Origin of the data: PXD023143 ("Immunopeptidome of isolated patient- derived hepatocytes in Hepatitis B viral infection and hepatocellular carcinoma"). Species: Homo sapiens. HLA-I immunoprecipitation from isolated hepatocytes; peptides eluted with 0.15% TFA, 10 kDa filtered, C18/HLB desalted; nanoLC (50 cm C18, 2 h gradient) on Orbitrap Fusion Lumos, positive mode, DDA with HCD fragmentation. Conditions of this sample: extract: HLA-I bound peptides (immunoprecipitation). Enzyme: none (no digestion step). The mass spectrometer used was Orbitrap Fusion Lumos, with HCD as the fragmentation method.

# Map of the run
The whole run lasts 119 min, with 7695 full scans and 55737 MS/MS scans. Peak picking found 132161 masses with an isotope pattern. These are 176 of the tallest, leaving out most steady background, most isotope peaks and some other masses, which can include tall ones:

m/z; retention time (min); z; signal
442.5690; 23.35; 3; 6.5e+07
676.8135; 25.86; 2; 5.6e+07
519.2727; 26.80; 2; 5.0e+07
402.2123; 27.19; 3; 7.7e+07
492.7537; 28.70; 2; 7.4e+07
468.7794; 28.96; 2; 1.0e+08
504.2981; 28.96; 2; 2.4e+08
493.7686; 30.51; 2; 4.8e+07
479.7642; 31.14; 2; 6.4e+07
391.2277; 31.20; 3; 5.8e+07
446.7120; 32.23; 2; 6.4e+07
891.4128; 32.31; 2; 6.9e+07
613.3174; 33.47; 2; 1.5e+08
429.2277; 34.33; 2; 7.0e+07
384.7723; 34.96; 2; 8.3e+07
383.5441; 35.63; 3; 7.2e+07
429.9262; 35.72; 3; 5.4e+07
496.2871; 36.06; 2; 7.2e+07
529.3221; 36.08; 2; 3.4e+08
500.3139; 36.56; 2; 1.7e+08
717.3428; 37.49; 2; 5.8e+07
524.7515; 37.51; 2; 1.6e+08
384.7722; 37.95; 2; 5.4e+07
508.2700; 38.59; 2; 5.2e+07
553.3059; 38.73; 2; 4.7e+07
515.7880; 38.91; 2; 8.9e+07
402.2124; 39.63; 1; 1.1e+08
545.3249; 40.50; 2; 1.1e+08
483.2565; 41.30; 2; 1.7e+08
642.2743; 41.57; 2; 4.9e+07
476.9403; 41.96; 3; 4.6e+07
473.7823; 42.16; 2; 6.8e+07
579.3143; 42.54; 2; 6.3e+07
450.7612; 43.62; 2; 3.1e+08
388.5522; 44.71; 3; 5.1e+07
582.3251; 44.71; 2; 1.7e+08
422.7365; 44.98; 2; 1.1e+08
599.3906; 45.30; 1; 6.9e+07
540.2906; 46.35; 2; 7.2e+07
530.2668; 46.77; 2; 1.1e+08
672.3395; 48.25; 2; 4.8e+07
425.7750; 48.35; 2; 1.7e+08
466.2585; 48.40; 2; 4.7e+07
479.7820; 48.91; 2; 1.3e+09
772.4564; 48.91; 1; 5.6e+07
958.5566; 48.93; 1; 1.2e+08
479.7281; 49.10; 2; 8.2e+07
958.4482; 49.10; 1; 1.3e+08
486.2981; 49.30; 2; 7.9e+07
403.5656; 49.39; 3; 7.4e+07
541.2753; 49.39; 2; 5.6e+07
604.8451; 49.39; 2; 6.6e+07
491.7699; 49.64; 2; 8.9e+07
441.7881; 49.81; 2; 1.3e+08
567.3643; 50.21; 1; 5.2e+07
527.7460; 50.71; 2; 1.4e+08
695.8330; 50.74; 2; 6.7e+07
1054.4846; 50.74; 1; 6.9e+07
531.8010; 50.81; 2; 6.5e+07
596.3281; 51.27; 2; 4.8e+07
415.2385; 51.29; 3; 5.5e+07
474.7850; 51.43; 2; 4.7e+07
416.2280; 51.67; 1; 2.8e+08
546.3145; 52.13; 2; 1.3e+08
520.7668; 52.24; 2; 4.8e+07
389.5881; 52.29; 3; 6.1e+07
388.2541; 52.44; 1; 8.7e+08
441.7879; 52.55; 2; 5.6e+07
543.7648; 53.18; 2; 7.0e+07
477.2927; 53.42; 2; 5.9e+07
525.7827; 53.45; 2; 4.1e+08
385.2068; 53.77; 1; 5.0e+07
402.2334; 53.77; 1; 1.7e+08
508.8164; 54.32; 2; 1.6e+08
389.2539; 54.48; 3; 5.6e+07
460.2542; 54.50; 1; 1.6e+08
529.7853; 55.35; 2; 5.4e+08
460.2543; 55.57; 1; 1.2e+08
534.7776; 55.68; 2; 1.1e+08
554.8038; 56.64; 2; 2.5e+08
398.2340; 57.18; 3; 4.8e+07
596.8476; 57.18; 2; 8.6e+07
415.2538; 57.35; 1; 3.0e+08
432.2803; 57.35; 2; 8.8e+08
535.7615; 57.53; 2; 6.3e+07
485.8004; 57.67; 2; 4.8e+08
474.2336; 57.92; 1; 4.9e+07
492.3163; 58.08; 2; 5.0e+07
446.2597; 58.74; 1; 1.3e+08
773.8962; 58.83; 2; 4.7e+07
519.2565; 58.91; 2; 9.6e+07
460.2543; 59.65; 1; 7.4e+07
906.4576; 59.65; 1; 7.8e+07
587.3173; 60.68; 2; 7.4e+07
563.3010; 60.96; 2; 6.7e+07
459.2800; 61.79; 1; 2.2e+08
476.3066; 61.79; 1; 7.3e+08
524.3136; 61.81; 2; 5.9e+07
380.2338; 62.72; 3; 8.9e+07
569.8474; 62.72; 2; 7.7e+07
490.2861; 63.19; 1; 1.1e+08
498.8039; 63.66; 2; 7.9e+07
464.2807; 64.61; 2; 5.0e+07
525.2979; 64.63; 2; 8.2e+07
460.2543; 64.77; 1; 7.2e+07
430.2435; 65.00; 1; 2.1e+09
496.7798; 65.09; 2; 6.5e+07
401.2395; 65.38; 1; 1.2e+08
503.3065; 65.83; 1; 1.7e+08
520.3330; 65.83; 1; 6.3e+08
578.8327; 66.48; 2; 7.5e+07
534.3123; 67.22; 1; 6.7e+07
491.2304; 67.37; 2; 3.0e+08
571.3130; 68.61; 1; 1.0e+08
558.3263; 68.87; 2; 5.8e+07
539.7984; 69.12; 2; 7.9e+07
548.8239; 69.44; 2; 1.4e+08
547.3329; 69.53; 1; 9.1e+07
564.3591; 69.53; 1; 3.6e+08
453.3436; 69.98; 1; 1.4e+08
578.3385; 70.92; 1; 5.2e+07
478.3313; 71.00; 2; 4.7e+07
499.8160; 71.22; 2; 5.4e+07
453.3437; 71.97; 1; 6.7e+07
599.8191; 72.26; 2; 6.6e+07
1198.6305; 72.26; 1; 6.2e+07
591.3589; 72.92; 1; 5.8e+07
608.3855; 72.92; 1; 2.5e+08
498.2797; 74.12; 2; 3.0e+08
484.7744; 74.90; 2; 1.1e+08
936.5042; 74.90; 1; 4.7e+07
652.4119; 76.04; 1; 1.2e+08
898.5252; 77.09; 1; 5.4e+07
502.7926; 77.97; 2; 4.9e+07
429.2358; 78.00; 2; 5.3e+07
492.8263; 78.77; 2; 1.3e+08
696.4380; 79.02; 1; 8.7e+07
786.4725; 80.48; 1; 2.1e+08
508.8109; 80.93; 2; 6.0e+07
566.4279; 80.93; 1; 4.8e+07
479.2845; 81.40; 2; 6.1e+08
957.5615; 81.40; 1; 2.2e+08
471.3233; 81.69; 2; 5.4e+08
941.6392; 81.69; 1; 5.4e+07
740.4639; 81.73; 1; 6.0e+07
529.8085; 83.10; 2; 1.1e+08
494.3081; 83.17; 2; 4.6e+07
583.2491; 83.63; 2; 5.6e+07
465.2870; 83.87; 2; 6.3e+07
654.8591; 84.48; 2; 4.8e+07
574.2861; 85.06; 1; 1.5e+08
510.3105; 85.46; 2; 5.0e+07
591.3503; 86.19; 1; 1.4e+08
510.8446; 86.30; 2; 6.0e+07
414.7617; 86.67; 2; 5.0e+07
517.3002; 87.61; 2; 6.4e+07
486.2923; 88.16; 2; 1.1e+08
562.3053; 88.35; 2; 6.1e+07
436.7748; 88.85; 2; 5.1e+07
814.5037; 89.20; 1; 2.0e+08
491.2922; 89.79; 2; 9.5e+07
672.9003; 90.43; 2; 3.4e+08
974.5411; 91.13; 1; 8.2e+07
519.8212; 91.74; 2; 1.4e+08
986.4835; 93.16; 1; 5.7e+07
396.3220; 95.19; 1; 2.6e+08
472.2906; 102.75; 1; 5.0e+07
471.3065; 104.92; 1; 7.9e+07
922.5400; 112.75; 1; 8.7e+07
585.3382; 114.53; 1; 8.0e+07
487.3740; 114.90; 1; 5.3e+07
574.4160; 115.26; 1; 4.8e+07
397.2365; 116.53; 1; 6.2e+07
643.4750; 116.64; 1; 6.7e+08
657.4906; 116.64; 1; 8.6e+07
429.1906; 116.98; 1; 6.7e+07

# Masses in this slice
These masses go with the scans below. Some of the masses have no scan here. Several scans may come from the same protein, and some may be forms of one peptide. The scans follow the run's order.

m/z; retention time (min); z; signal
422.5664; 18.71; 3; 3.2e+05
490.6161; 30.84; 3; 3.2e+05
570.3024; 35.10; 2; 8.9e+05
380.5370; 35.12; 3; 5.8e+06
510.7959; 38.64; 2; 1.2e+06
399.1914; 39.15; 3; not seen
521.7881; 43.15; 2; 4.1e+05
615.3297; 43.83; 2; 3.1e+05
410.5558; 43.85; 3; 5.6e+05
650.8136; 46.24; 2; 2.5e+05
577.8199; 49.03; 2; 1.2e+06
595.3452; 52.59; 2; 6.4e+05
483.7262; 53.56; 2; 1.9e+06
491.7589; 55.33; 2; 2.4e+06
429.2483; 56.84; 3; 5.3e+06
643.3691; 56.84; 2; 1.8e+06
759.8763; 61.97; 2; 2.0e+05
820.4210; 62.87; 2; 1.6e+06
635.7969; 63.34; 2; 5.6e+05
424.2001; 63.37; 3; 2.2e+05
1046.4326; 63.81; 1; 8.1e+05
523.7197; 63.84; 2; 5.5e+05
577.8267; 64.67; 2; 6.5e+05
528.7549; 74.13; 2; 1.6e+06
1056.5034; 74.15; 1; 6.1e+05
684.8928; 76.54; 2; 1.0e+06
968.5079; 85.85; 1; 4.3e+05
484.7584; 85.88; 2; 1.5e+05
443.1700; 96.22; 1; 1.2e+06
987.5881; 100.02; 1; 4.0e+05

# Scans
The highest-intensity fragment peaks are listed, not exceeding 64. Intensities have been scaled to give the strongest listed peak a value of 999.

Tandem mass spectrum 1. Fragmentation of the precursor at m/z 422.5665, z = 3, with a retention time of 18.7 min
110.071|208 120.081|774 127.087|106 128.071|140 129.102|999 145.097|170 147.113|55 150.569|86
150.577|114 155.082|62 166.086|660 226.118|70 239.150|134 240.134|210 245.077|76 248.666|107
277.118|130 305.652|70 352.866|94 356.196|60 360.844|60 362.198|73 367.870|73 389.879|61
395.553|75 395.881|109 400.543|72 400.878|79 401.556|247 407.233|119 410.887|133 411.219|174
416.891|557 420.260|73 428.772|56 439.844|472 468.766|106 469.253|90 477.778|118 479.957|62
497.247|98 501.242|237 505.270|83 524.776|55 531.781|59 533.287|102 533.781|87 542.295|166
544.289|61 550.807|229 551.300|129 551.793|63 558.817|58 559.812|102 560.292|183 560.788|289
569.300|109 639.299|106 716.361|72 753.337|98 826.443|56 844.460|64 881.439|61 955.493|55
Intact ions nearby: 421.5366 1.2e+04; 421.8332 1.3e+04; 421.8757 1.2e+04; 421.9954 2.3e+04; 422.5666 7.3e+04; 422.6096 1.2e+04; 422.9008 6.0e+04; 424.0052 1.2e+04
Fragment matches: 166.086 y1, 639.299 y5, 753.337 y6, 881.439 y7, 505.270 y8++, 569.300 y9++, 428.772 b7++, 550.807 b9++, 277.118 y2-H2O, 560.292 y9-H2O++, 560.788 y9-NH3++, 239.150 b2-H2O, 240.134 b2-NH3, 120.081 b2-H2O++, 248.666 b4-NH3++, 420.260 b7-NH3++, 542.295 b9-NH3++, 416.891 p-NH3+++, 245.077 internal-DE
Suggested sequence: KQKKNTKDEF
Estimated confidence: 0.99
Protein: Eukaryotic translation initiation factor 5B (EIF5B, O60841)

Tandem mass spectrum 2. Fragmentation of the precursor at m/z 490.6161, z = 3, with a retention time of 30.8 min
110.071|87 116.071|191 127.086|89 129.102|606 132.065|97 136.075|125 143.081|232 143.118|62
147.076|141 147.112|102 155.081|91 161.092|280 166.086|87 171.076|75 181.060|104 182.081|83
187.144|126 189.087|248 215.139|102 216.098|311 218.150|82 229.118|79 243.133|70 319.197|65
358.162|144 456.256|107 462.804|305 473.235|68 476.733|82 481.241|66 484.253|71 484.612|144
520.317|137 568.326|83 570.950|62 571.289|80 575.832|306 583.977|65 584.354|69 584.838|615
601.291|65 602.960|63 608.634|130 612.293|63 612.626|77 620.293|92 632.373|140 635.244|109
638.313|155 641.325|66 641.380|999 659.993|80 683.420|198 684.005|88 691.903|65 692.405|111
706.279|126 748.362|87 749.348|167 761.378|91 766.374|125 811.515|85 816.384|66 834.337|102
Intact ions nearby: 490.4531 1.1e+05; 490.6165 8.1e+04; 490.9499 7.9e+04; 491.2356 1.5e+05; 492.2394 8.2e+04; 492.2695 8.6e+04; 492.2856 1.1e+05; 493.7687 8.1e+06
Fragment matches: 147.112 y1, 218.150 y2, 319.197 y3, 456.256 y4, 584.354 y5, 683.420 y6, 811.515 y7, 462.804 y8++, 520.317 y9++, 584.838 y10++, 641.380 y11++, 691.903 y12++, 189.087 b2, 129.102 y1-H2O, 575.832 y10-H2O++, 632.373 y11-H2O++, 171.076 b2-H2O, 161.092 a2, 484.612 p-H2O+++, 187.144 internal-TI-CO, 215.139 internal-TI, 229.118 internal-DI, 243.133 internal-IE, 358.162 internal-IED, 110.071 immonium H
Suggested sequence: STIEDIKVKHTAK
Estimated confidence: 0.99
Protein: Interferon-induced GTP-binding protein Mx2 (MX2, P20592)

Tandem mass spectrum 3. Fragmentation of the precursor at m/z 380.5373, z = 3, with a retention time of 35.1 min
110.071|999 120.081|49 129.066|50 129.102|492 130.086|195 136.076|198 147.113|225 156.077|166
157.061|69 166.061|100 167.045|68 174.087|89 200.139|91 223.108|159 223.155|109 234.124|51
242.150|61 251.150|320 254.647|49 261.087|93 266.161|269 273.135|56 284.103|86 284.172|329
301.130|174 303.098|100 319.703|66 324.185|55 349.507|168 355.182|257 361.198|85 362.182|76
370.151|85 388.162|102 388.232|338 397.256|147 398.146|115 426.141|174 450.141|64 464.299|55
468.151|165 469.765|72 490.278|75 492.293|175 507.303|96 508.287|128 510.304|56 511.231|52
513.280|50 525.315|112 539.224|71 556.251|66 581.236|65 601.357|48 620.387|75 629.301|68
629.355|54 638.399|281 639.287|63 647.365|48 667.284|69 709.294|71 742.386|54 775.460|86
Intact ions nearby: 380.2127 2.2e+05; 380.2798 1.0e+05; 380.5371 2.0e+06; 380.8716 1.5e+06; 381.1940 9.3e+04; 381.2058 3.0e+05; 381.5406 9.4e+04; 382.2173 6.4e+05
Fragment matches: 147.113 y1, 284.172 y2, 397.256 y3, 525.315 y4, 638.399 y5, 319.703 y5++, 775.460 y6, 388.232 y6++, 469.765 y7++, 513.280 y8++, 129.102 y1-H2O, 130.086 y1-NH3, 266.161 y2-H2O, 507.303 y4-H2O, 508.287 y4-NH3, 254.647 y4-NH3++, 174.087 a2, 370.151 internal-SYH-H2O, 388.162 internal-SYH, 492.293 internal-HLQI, 110.071 immonium H, 136.076 immonium Y
Suggested sequence: NSYHLQIHK
Estimated confidence: 0.99
Protein: Fibroblast growth factor 23 (FGF23, Q9GZV9)

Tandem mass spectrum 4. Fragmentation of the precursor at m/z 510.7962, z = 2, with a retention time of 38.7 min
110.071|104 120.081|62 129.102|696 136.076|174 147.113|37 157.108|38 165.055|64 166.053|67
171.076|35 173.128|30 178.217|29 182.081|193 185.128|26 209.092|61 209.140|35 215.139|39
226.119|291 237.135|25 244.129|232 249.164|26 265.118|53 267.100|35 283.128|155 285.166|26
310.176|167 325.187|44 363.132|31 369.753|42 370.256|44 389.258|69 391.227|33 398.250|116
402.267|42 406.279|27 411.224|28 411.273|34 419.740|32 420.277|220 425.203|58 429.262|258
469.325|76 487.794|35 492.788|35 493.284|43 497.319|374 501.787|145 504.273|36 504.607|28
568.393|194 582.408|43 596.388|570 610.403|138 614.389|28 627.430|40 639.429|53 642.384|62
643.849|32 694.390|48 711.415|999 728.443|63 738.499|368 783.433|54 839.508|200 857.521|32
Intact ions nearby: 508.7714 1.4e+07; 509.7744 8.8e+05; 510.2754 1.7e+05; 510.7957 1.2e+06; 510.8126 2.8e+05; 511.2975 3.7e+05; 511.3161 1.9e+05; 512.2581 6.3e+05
Fragment matches: 182.081 y1, 310.176 y2, 425.203 y3, 285.166 b2, 398.250 b3, 497.319 b4, 249.164 b4++, 596.388 b5, 711.415 b6, 839.508 b7, 694.390 b6-NH3, 370.256 a3, 469.325 a4, 568.393 a5, 501.787 p-H2O++, 244.129 internal-DK, 136.076 immonium Y
Suggested sequence: RQIVVDKY
Estimated confidence: 0.99
Protein: Complement component C6 (C6, P13671)

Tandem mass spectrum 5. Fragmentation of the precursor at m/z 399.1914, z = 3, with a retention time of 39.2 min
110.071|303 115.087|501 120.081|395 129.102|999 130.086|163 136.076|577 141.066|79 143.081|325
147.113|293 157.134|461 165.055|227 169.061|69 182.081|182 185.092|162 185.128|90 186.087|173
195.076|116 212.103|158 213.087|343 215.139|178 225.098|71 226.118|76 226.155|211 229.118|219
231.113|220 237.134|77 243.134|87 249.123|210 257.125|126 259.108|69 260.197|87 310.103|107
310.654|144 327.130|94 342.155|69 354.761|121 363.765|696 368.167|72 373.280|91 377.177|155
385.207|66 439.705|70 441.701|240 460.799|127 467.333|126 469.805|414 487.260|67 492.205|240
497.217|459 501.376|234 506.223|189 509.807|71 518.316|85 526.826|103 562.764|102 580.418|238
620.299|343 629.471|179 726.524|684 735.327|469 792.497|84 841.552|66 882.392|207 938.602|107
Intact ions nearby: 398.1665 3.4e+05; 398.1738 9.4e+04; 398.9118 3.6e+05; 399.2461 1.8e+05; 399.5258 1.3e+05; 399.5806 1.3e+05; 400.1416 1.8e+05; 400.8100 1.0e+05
Fragment matches: 377.177 y3, 492.205 y4, 620.299 y5, 310.654 y5++, 735.327 y6, 368.167 y6++, 882.392 y7, 441.701 y7++, 506.223 y8++, 562.764 y9++, 185.128 b2, 497.217 y8-H2O++, 157.134 a2, 487.260 internal-KDRS, 120.081 immonium F
Suggested sequence: ALEFDKDRSD
Estimated confidence: 0.99
Protein: Serine beta-lactamase-like protein LACTB, mitochondrial (LACTB, P83111)
Probable second peptide in the scan: AANPDPKKLLK, charge 3, m/z 398.91; its peaks: 143.081 b2, 147.113 y1, 257.125 b3, 260.197 y2, 373.280 y3, 501.376 y4, 629.471 y5, 726.524 y6, 841.552 y7, 938.602 y8

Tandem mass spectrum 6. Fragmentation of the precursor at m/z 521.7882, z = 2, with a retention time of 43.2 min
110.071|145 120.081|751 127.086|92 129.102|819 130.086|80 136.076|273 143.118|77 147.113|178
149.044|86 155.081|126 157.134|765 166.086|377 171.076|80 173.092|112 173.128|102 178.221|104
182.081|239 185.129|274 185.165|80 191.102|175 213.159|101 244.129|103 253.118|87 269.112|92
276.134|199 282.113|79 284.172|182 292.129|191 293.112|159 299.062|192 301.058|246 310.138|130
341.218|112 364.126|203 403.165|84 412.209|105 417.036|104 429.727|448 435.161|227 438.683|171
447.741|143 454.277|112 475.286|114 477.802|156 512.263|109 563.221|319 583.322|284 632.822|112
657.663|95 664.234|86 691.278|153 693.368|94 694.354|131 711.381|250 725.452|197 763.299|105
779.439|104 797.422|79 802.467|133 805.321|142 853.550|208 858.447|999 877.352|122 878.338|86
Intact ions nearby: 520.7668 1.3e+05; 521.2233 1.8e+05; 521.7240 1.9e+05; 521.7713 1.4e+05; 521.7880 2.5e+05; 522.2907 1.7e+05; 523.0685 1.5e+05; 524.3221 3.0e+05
Fragment matches: 147.113 y1, 284.172 y2, 454.277 y4, 583.322 y5, 711.381 y6, 858.447 y7, 429.727 y7++, 185.129 b2, 129.102 y1-H2O, 130.086 y1-NH3, 693.368 y6-H2O, 694.354 y6-NH3, 157.134 a2, 110.071 immonium H, 120.081 immonium F
Suggested sequence: AIFQEAVHK
Estimated confidence: 0.99
Protein: Inhibitor of nuclear factor kappa-B kinase subunit epsilon (IKBKE, Q14164)

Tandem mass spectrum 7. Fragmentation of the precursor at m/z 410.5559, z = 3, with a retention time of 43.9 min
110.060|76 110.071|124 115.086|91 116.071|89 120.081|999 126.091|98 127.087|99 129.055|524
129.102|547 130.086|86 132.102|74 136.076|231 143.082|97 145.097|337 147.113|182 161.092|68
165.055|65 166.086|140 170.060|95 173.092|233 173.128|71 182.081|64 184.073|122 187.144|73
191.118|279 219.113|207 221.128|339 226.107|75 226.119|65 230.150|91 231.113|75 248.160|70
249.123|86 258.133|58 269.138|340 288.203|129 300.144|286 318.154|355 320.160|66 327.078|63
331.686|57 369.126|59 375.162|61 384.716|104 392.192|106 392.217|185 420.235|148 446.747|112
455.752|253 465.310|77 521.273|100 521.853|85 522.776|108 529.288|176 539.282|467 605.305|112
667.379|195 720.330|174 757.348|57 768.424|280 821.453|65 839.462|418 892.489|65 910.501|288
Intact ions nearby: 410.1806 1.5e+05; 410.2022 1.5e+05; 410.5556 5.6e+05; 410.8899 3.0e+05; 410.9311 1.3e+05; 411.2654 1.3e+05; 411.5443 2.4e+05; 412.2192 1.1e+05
Fragment matches: 147.113 y1, 248.160 y2, 392.217 y4, 539.282 y5, 667.379 y6, 768.424 y7, 384.716 y7++, 839.462 y8, 420.235 y8++, 910.501 y9, 455.752 y9++, 529.288 y10++, 173.092 b2, 320.160 b3, 129.102 y1-H2O, 130.086 y1-NH3, 230.150 y2-H2O, 116.071 y2-NH3++, 521.273 y5-H2O, 821.453 y8-H2O, 892.489 y9-H2O, 446.747 y9-H2O++, 145.097 a2, 115.086 internal-AA-CO, 143.082 internal-AA, 191.118 internal-FA-CO, 219.113 internal-FA, 221.128 internal-TF-CO, 231.113 internal-TF-H2O, 249.123 internal-TF, 120.081 immonium F
Suggested sequence: ATFAATKFGSTK
Estimated confidence: 0.99
Protein: Protein Tob1 (TOB1, P50616)

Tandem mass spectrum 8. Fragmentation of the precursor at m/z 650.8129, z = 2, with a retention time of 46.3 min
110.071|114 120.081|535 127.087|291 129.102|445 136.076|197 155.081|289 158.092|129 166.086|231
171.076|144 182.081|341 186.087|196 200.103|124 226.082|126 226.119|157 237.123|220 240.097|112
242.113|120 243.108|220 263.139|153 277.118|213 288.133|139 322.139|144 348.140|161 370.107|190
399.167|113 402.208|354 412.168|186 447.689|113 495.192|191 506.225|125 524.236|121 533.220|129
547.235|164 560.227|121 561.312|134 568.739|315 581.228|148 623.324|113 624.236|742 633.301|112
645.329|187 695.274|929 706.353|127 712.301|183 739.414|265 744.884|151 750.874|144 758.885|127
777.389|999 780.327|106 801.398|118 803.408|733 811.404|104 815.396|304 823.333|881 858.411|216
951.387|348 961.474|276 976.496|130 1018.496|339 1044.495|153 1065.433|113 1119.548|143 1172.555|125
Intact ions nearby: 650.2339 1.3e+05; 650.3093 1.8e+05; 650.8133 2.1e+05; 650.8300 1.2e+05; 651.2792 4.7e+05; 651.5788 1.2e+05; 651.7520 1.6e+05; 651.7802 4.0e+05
Fragment matches: 182.081 y1, 524.236 y5, 561.312 b4, 777.389 b6, 961.474 b8, 1018.496 b9, 1119.548 b10, 322.139 y3-H2O, 506.225 y5-H2O, 645.329 b5-NH3, 136.076 immonium Y
Suggested sequence: RLYQTDPSGTY
Estimated confidence: 0.99
Protein: Proteasome subunit alpha type-7 (PSMA7, O14818) (or a close relative)

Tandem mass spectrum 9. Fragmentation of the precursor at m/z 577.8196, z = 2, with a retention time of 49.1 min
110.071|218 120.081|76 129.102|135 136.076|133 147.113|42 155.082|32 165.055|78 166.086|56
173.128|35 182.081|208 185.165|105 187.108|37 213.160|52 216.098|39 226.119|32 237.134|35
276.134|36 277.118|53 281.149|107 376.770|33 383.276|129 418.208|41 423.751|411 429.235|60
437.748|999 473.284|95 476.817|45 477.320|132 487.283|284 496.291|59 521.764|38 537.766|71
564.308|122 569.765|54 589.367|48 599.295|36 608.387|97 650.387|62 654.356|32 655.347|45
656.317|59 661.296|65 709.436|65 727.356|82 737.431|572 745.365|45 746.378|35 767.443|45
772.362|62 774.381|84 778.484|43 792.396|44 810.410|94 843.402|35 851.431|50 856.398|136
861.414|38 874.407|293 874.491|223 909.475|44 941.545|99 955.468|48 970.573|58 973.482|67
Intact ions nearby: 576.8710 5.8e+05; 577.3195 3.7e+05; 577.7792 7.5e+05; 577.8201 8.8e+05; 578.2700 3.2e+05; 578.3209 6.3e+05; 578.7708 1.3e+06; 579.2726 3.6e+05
Fragment matches: 182.081 y1, 281.149 y2, 418.208 y3, 772.362 y6, 383.276 b3, 608.387 b5, 737.431 b6, 874.491 b7, 437.748 b7++, 487.283 b8++, 429.235 b7-NH3++, 709.436 a6, 226.119 internal-PQ, 237.134 internal-HV, 110.071 immonium H, 136.076 immonium Y
Suggested sequence: RLLPQEHVY
Estimated confidence: 0.99
Protein: BBSome complex member BBS5 (BBS5, Q8N3I7)

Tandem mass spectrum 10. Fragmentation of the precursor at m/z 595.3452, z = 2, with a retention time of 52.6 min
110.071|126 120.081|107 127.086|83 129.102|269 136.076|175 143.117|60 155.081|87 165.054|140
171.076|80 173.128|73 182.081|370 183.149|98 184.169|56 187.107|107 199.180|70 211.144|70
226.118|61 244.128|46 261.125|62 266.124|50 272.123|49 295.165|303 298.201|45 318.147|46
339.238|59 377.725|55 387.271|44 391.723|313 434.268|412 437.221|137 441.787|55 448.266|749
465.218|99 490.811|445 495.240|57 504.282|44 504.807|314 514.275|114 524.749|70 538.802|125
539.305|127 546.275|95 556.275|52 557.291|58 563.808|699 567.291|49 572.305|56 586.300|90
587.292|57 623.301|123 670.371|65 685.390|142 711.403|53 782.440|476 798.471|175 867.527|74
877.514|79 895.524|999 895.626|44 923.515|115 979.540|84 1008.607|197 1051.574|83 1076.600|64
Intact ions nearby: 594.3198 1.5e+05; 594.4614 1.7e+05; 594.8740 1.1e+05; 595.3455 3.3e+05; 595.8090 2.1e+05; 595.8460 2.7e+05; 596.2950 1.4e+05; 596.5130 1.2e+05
Fragment matches: 182.081 y1, 295.165 y2, 979.540 y8, 1076.600 y9, 538.802 y9++, 211.144 b2, 339.238 b3, 711.403 b6, 782.440 b7, 391.723 b7++, 895.524 b8, 448.266 b8++, 1008.607 b9, 504.807 b9++, 877.514 b8-H2O, 183.149 a2, 867.527 a8, 136.076 immonium Y, 539.305 y9++ 13C
Suggested sequence: LPKKEDALLY
Estimated confidence: 0.99
Protein: Emerin (EMD, P50402)

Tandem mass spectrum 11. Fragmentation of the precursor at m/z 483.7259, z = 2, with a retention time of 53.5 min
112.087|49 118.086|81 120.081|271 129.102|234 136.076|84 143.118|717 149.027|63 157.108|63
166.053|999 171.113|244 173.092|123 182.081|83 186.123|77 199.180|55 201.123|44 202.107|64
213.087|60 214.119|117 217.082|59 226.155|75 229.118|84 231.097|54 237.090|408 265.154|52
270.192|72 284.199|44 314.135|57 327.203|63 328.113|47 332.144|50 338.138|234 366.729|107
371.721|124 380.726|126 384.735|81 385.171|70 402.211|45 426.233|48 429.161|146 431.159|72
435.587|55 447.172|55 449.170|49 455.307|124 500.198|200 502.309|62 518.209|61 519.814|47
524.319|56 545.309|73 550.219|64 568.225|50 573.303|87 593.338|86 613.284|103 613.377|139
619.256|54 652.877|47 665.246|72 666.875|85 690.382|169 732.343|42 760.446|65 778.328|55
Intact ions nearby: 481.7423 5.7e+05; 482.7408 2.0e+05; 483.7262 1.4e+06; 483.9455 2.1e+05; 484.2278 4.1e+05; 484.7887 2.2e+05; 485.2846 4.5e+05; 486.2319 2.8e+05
Fragment matches: 166.053 y1, 237.090 y2, 338.138 y3, 568.225 y5, 171.113 b2, 284.199 b3, 173.092 y2-CH4SO, 449.170 y4-H2O, 550.219 y5-H2O, 619.256 y6-CH4SO, 665.246 y6-H2O, 732.343 y7-CH4SO, 778.328 y7-H2O, 143.118 a2, 314.135 internal-TET-H2O, 332.144 internal-TET, 447.172 internal-DTET
Suggested sequence: GLIDTETAM(ox)
Estimated confidence: 0.99
Protein: 11-beta-hydroxysteroid dehydrogenase 1 (HSD11B1, P28845)

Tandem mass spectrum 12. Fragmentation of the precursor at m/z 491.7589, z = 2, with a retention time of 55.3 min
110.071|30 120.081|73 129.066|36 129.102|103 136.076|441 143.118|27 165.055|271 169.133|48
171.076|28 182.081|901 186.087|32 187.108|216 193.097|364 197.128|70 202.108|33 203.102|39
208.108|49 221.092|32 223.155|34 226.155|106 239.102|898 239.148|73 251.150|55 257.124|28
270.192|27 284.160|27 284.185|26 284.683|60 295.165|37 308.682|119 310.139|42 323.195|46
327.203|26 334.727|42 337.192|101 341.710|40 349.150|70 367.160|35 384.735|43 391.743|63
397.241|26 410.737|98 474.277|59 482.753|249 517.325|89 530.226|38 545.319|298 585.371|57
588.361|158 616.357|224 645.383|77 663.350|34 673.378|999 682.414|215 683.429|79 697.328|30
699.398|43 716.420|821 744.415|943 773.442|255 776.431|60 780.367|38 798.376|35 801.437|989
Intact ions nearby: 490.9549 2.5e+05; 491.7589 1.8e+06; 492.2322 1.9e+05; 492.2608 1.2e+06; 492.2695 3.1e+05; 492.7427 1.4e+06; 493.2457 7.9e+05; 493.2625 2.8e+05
Fragment matches: 182.081 y1, 239.102 y2, 310.139 y3, 367.160 y4, 270.192 b2, 474.277 b4, 545.319 b5, 616.357 b6, 308.682 b6++, 673.378 b7, 337.192 b7++, 744.415 b8, 801.437 b9, 221.092 y2-H2O, 349.150 y4-H2O, 517.325 a5, 588.361 a6, 645.383 a7, 716.420 a8, 773.442 a9, 482.753 p-H2O++, 129.066 internal-GA, 186.087 internal-GAG, 257.124 internal-GAAG, 120.081 immonium F, 136.076 immonium Y
Suggested sequence: RIFGAAGAGY
Estimated confidence: 0.99
Protein: Inositol polyphosphate 1-phosphatase (INPP1, P49441)

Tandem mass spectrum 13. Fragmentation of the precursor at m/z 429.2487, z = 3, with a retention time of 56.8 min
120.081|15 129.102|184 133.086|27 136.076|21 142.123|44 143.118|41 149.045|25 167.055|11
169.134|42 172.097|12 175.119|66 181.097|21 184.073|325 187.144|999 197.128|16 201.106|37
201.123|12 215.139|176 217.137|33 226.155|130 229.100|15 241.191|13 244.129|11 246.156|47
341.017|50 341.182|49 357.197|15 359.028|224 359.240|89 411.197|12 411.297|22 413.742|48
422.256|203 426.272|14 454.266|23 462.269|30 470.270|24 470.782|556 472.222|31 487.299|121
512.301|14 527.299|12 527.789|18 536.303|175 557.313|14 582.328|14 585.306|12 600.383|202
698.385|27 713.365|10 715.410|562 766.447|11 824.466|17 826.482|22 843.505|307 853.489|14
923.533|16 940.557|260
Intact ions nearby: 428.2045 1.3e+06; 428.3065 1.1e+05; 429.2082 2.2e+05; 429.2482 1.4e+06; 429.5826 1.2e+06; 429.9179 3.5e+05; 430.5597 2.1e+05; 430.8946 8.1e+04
Fragment matches: 175.119 y1, 246.156 y2, 359.240 y3, 487.299 y4, 600.383 y5, 715.410 y6, 843.505 y7, 422.256 y7++, 940.557 y8, 470.782 y8++, 536.303 y9++, 215.139 b2, 470.270 y4-NH3, 698.385 y6-NH3, 826.482 y7-NH3, 413.742 y7-NH3++, 923.533 y8-NH3, 462.269 y8-NH3++, 527.299 y9-H2O++, 527.789 y9-NH3++, 197.128 b2-H2O, 187.144 a2, 201.106 internal-MP-CO, 226.155 internal-PK, 229.100 internal-MP, 244.129 internal-KD, 341.182 internal-PKD, 357.197 internal-MPK, 426.272 internal-IQLA, 454.266 internal-PKDI, 472.222 internal-MPKD, 582.328 internal-PKDIQ
Suggested sequence: TIMPKDIQLAR
Estimated confidence: 0.99
Protein: Histone H3.2 (H3C15, Q71DI3) (or a close relative)

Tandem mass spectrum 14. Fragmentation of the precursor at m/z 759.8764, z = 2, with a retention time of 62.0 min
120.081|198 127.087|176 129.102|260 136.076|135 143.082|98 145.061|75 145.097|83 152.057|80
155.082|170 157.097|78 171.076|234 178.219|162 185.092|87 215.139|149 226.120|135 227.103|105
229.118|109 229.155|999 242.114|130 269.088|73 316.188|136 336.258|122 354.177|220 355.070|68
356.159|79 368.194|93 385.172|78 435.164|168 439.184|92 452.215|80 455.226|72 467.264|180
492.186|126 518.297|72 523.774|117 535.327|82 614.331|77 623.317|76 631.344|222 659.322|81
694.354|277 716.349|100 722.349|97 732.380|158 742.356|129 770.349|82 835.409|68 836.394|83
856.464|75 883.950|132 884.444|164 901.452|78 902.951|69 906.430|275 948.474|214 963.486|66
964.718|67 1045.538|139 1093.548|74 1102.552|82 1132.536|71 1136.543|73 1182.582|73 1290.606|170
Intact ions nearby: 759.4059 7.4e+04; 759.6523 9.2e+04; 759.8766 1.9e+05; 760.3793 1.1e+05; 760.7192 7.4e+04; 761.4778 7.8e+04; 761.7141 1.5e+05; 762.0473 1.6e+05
Fragment matches: 229.155 y2, 316.188 y3, 368.194 b4, 455.226 b5, 623.317 b7, 694.354 b8, 906.430 b10, 1132.536 b12, 1290.606 b14, 385.172 internal-PEAS, 439.184 internal-PDPE, 452.215 internal-PAAPD
Suggested sequence: APAQSPAAPDPEASPL
Estimated confidence: 0.99
Protein: Serine beta-lactamase-like protein LACTB, mitochondrial (LACTB, P83111)

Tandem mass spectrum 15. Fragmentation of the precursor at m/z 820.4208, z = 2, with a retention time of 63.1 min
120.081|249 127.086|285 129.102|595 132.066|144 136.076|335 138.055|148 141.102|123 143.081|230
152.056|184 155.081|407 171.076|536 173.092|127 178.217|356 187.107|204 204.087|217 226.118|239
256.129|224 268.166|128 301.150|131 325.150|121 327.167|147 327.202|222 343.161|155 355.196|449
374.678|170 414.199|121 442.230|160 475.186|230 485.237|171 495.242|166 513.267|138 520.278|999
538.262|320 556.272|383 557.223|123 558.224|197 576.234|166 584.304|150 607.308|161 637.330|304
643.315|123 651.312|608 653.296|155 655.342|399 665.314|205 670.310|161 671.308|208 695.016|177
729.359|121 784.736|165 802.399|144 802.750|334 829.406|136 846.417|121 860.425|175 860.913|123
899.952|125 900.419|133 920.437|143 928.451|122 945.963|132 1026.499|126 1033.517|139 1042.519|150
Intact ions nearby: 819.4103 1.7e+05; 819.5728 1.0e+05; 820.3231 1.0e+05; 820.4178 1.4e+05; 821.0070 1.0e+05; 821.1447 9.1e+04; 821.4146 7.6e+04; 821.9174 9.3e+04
Fragment matches: no ion series assigned
Suggested sequence: no peptide assigned

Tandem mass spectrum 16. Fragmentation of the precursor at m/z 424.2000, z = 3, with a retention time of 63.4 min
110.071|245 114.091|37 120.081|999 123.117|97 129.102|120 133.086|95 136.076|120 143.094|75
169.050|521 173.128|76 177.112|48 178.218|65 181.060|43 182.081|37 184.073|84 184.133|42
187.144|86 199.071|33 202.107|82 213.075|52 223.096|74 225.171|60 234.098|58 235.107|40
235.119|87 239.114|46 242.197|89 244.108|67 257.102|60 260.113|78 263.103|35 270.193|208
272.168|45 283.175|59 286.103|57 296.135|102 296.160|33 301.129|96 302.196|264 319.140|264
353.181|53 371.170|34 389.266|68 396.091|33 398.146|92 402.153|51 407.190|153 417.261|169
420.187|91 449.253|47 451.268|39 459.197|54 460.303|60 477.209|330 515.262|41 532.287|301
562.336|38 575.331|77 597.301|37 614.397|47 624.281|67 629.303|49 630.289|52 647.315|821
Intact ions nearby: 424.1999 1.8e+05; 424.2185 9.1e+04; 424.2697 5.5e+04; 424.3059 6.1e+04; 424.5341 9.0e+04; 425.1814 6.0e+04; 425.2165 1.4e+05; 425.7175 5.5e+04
Fragment matches: 182.081 y1, 319.140 y2, 420.187 y3, 477.209 y4, 624.281 y5, 270.193 b2, 417.261 b3, 532.287 b4, 647.315 b5, 301.129 y2-H2O, 459.197 y4-H2O, 515.262 b4-NH3, 629.303 b5-H2O, 630.289 b5-NH3, 242.197 a2, 389.266 a3, 235.107 internal-FD-CO, 239.114 internal-TH, 263.103 internal-FD, 296.135 internal-GTH, 110.071 immonium H, 120.081 immonium F, 136.076 immonium Y
Suggested sequence: RIFDDFGTHY
Estimated confidence: 0.99
Protein: Complement component C6 (C6, P13671)

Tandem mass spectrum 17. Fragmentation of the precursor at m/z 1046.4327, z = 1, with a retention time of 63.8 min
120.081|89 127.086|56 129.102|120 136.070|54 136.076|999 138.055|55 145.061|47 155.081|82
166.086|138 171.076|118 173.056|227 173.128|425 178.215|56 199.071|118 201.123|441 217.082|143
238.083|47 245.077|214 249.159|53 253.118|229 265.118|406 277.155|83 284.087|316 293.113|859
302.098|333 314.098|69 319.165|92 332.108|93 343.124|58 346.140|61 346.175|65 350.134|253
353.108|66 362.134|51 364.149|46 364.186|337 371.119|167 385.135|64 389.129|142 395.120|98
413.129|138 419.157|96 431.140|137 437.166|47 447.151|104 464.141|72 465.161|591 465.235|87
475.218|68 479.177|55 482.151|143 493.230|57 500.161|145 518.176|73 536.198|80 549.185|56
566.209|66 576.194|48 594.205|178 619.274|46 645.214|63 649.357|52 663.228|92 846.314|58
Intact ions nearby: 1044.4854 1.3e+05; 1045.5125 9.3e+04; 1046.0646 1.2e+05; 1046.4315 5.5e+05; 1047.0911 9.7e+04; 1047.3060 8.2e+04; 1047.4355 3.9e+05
Fragment matches: 166.086 y1, 253.118 y2, 846.314 y7, 201.123 b2, 364.186 b3, 493.230 b4, 364.149 y3-H2O, 479.177 y4-H2O, 536.198 y5-H2O, 475.218 b4-H2O, 173.128 a2, 465.235 a4, 284.087 internal-EGD-H2O, 302.098 internal-EGD, 314.098 internal-DES-H2O, 332.108 internal-DES, 350.134 internal-YEG, 389.129 internal-GDES, 431.140 internal-EGDE, 465.161 internal-YEGD, 120.081 immonium F, 136.076 immonium Y
Suggested sequence: SIYEGDESF
Estimated confidence: 0.99
Protein: RWD domain-containing protein 4 (RWDD4, Q6NW29)

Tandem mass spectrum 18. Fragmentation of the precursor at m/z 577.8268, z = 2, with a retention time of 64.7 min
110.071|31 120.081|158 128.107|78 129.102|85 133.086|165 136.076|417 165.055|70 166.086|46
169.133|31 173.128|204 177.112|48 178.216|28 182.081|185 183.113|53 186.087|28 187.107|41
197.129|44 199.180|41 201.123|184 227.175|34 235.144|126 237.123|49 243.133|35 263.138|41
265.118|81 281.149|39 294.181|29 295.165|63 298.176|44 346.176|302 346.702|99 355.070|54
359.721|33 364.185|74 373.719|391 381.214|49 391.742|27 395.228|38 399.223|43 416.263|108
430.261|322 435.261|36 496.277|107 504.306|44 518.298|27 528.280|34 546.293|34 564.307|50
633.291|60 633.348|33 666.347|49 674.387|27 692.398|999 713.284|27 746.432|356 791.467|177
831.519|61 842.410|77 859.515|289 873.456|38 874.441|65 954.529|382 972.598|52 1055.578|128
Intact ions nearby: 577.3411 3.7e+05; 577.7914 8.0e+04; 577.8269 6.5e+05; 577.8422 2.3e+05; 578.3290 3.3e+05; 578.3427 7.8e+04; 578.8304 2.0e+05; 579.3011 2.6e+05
Fragment matches: 294.181 y2, 395.228 y3, 496.277 y4, 298.176 y5++, 692.398 y6, 346.702 y6++, 791.467 y7, 954.529 y8, 1055.578 y9, 201.123 b2, 364.185 b3, 129.102 y1-H2O, 674.387 y6-H2O, 183.113 b2-H2O, 346.176 b3-H2O, 173.128 a2, 169.133 internal-VP-CO, 197.129 internal-VP, 235.144 internal-YV-CO, 237.123 internal-TY-CO, 263.138 internal-YV, 265.118 internal-TY, 399.223 internal-PVTT, 546.293 internal-PVTTF, 120.081 immonium F, 136.076 immonium Y
Suggested sequence: VTYVPVTTFK
Estimated confidence: 0.99
Protein: Large ribosomal subunit protein eL31 (RPL31, P62899)

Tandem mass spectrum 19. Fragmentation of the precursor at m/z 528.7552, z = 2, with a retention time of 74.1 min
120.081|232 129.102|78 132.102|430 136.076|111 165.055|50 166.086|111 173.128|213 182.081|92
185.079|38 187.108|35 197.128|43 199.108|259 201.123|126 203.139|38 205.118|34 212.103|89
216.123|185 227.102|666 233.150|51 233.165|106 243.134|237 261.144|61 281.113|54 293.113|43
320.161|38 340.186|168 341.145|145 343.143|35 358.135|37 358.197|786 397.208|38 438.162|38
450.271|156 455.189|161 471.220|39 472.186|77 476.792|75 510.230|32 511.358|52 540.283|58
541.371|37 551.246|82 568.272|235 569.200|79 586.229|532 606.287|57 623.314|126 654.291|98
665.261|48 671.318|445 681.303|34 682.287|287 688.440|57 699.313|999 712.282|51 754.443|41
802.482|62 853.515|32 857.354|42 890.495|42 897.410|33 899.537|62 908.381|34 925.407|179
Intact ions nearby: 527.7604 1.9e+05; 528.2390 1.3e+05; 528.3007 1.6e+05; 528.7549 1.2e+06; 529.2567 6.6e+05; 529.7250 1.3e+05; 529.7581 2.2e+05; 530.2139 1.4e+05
Fragment matches: 132.102 y1, 261.144 y2, 358.197 y3, 343.143 b3, 472.186 b4, 586.229 b5, 699.313 b6, 925.407 b8, 243.134 y2-H2O, 340.186 y3-H2O, 569.200 b5-NH3, 681.303 b6-H2O, 682.287 b6-NH3, 908.381 b8-NH3, 671.318 a6, 897.410 a8, 199.108 internal-PE-CO, 212.103 internal-PN, 227.102 internal-PE, 341.145 internal-PNE, 358.135 internal-NEN, 455.189 internal-PNEN, 471.220 internal-NENI, 568.272 internal-PNENI
Suggested sequence: MPNENIPEL
Estimated confidence: 0.98
Protein: Nuclear receptor-binding protein (NRBP1, Q9UHY1)
Probable second peptide in the scan: GTPNFPALLK, charge 2, m/z 529.31; its peaks: 541.371 y5, 688.440 y6, 802.482 y7, 899.537 y8

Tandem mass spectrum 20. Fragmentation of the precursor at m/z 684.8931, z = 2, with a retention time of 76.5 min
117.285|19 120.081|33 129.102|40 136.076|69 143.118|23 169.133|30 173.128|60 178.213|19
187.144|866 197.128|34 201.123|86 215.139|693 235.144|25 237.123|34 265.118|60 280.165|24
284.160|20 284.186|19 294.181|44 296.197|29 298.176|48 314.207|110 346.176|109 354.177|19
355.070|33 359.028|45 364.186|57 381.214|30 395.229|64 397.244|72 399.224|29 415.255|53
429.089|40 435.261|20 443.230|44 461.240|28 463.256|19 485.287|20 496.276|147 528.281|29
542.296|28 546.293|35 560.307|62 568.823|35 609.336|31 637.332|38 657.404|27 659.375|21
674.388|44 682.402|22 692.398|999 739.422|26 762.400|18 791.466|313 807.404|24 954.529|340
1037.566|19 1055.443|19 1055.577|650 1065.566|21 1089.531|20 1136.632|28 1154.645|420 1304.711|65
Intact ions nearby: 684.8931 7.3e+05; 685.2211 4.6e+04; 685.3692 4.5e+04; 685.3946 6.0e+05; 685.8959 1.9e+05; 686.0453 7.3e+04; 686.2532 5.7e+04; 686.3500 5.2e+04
Relative to scan 18, this peptide measures about 214.13 Da heavier. Recurring here: that scan's y2, y3, y4, y6, y7, y8 and y9. Shifted by that mass: scan 18's b2 to 415.255 (b4 here).
Fragment matches: 294.181 y2, 395.229 y3, 496.276 y4, 692.398 y6, 791.466 y7, 954.529 y8, 1055.577 y9, 1154.645 y10, 215.139 b2, 314.207 b3, 415.255 b4, 129.102 y1-H2O, 674.388 y6-H2O, 1037.566 y9-H2O, 1136.632 y10-H2O, 568.823 y10-H2O++, 197.128 b2-H2O, 296.197 b3-H2O, 397.244 b4-H2O, 560.307 b5-H2O, 659.375 b6-H2O, 187.144 a2, 173.128 internal-VT-CO, 201.123 internal-VT, 237.123 internal-TY-CO, 265.118 internal-TY, 280.165 internal-PVT-H2O, 298.176 internal-PVT, 346.176 internal-VTY-H2O, 364.186 internal-VTY, 399.224 internal-PVTT, 461.240 internal-TYVP, 463.256 internal-VTYV, 546.293 internal-PVTTF, 120.081 immonium F, 136.076 immonium Y
Suggested sequence: TLVTYVPVTTFK
Estimated confidence: 0.99
Protein: Large ribosomal subunit protein eL31 (RPL31, P62899)

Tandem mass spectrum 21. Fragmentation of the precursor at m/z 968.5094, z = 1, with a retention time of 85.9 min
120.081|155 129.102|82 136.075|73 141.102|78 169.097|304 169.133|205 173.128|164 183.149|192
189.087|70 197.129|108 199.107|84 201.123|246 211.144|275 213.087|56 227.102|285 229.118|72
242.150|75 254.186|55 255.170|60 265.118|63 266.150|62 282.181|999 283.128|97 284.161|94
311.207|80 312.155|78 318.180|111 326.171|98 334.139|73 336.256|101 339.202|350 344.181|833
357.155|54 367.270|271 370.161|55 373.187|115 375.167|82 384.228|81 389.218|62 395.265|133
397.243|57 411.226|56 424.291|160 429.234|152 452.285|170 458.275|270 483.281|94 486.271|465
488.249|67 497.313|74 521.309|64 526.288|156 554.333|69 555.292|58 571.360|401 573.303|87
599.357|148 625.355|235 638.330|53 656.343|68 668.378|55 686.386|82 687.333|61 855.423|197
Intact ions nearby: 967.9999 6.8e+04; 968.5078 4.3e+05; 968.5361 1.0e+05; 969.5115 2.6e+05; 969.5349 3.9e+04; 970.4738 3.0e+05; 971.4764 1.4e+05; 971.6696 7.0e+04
Fragment matches: 283.128 y2, 370.161 y3, 687.333 y6, 855.423 y8, 211.144 b2, 282.181 b3, 395.265 b4, 452.285 b5, 599.357 b6, 686.386 b7, 265.118 y2-H2O, 668.378 b7-H2O, 183.149 a2, 254.186 a3, 367.270 a4, 424.291 a5, 571.360 a6, 242.150 internal-ALG, 318.180 internal-LGF, 339.202 internal-PALG, 389.218 internal-ALGF, 486.271 internal-PALGF, 573.303 internal-PALGFS, 120.081 immonium F, 136.075 immonium Y
Suggested sequence: LPALGFSTY
Estimated confidence: 0.99
Protein: Lysosomal alpha-mannosidase (MAN2B1, O00754)

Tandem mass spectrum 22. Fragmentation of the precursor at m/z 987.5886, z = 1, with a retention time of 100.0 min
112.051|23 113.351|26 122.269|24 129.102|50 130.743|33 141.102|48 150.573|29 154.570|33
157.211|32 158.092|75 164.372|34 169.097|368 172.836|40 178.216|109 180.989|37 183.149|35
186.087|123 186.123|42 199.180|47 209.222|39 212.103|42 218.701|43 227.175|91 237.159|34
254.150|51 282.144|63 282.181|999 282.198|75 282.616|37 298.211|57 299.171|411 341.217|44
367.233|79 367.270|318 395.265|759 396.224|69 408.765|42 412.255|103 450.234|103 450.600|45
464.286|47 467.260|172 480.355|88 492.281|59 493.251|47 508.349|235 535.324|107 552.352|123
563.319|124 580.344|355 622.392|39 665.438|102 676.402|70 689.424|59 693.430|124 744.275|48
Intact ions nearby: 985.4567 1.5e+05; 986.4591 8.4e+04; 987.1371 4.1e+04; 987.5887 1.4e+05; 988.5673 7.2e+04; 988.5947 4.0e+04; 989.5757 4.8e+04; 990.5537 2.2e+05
Fragment matches: 689.424 y6, 186.087 b2, 299.171 b3, 396.224 b4, 467.260 b5, 580.344 b6, 693.430 b7, 450.234 b5-NH3, 563.319 b6-NH3, 676.402 b7-NH3, 158.092 a2, 552.352 a6, 665.438 a7, 282.181 internal-ALP, 298.211 internal-ALL, 395.265 internal-LPAL, 508.349 internal-PALLI
Suggested sequence: NALPALLIY
Estimated confidence: 0.99
Protein: Phosducin-like protein (PDCL, Q13371)

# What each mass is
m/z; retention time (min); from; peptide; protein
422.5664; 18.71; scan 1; KQKKNTKDEF; EIF5B
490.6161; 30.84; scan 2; STIEDIKVKHTAK; MX2
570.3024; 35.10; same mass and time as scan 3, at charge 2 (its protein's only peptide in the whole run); NSYHLQIHK; FGF23 (rests on one peptide)
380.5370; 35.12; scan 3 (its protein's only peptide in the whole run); NSYHLQIHK; FGF23 (rests on one peptide)
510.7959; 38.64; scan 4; RQIVVDKY; C6
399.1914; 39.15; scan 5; ALEFDKDRSD; LACTB
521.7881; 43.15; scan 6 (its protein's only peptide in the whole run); AIFQEAVHK; IKBKE (rests on one peptide)
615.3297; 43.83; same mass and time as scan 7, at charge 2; ATFAATKFGSTK; TOB1
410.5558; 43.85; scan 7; ATFAATKFGSTK; TOB1
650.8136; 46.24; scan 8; RLYQTDPSGTY; PSMA7 (or a close relative)
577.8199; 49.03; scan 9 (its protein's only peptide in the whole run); RLLPQEHVY; BBS5 (rests on one peptide)
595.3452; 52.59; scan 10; LPKKEDALLY; EMD
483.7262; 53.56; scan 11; GLIDTETAM(ox); HSD11B1
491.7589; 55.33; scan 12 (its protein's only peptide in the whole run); RIFGAAGAGY; INPP1 (rests on one peptide)
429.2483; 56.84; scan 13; TIMPKDIQLAR; H3C15 (or a close relative)
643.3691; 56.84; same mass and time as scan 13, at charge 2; TIMPKDIQLAR; H3C15 (or a close relative)
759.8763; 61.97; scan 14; APAQSPAAPDPEASPL; LACTB
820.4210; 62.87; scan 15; no label; -
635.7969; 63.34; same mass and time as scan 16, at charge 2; RIFDDFGTHY; C6
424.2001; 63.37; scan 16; RIFDDFGTHY; C6
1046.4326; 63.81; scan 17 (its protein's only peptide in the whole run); SIYEGDESF; RWDD4 (rests on one peptide)
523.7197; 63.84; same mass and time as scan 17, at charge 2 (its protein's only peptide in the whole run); SIYEGDESF; RWDD4 (rests on one peptide)
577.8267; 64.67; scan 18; VTYVPVTTFK; RPL31
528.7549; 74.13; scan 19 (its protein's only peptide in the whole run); MPNENIPEL; NRBP1 (rests on one peptide)
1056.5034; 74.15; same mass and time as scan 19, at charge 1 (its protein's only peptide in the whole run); MPNENIPEL; NRBP1 (rests on one peptide)
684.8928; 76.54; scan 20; TLVTYVPVTTFK; RPL31
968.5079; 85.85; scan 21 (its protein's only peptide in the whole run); LPALGFSTY; MAN2B1 (rests on one peptide)
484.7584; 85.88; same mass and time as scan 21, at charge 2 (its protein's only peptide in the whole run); LPALGFSTY; MAN2B1 (rests on one peptide)
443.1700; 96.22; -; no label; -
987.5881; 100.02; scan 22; NALPALLIY; PDCL

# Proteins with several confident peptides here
- Scans 4 and 16: 2 peptides of Complement component C6 (C6, P13671). These scans cover residues 48-55 and 356-365 of its 934 residues.
- Scans 5 and 14: 2 peptides of Serine beta-lactamase-like protein LACTB, mitochondrial (LACTB, P83111). These scans cover residues 64-79 and 538-547 of its 547 residues.
- Scans 18 and 20: 2 peptides of Large ribosomal subunit protein eL31 (RPL31, P62899). These scans cover residues 104-115 of its 125 residues.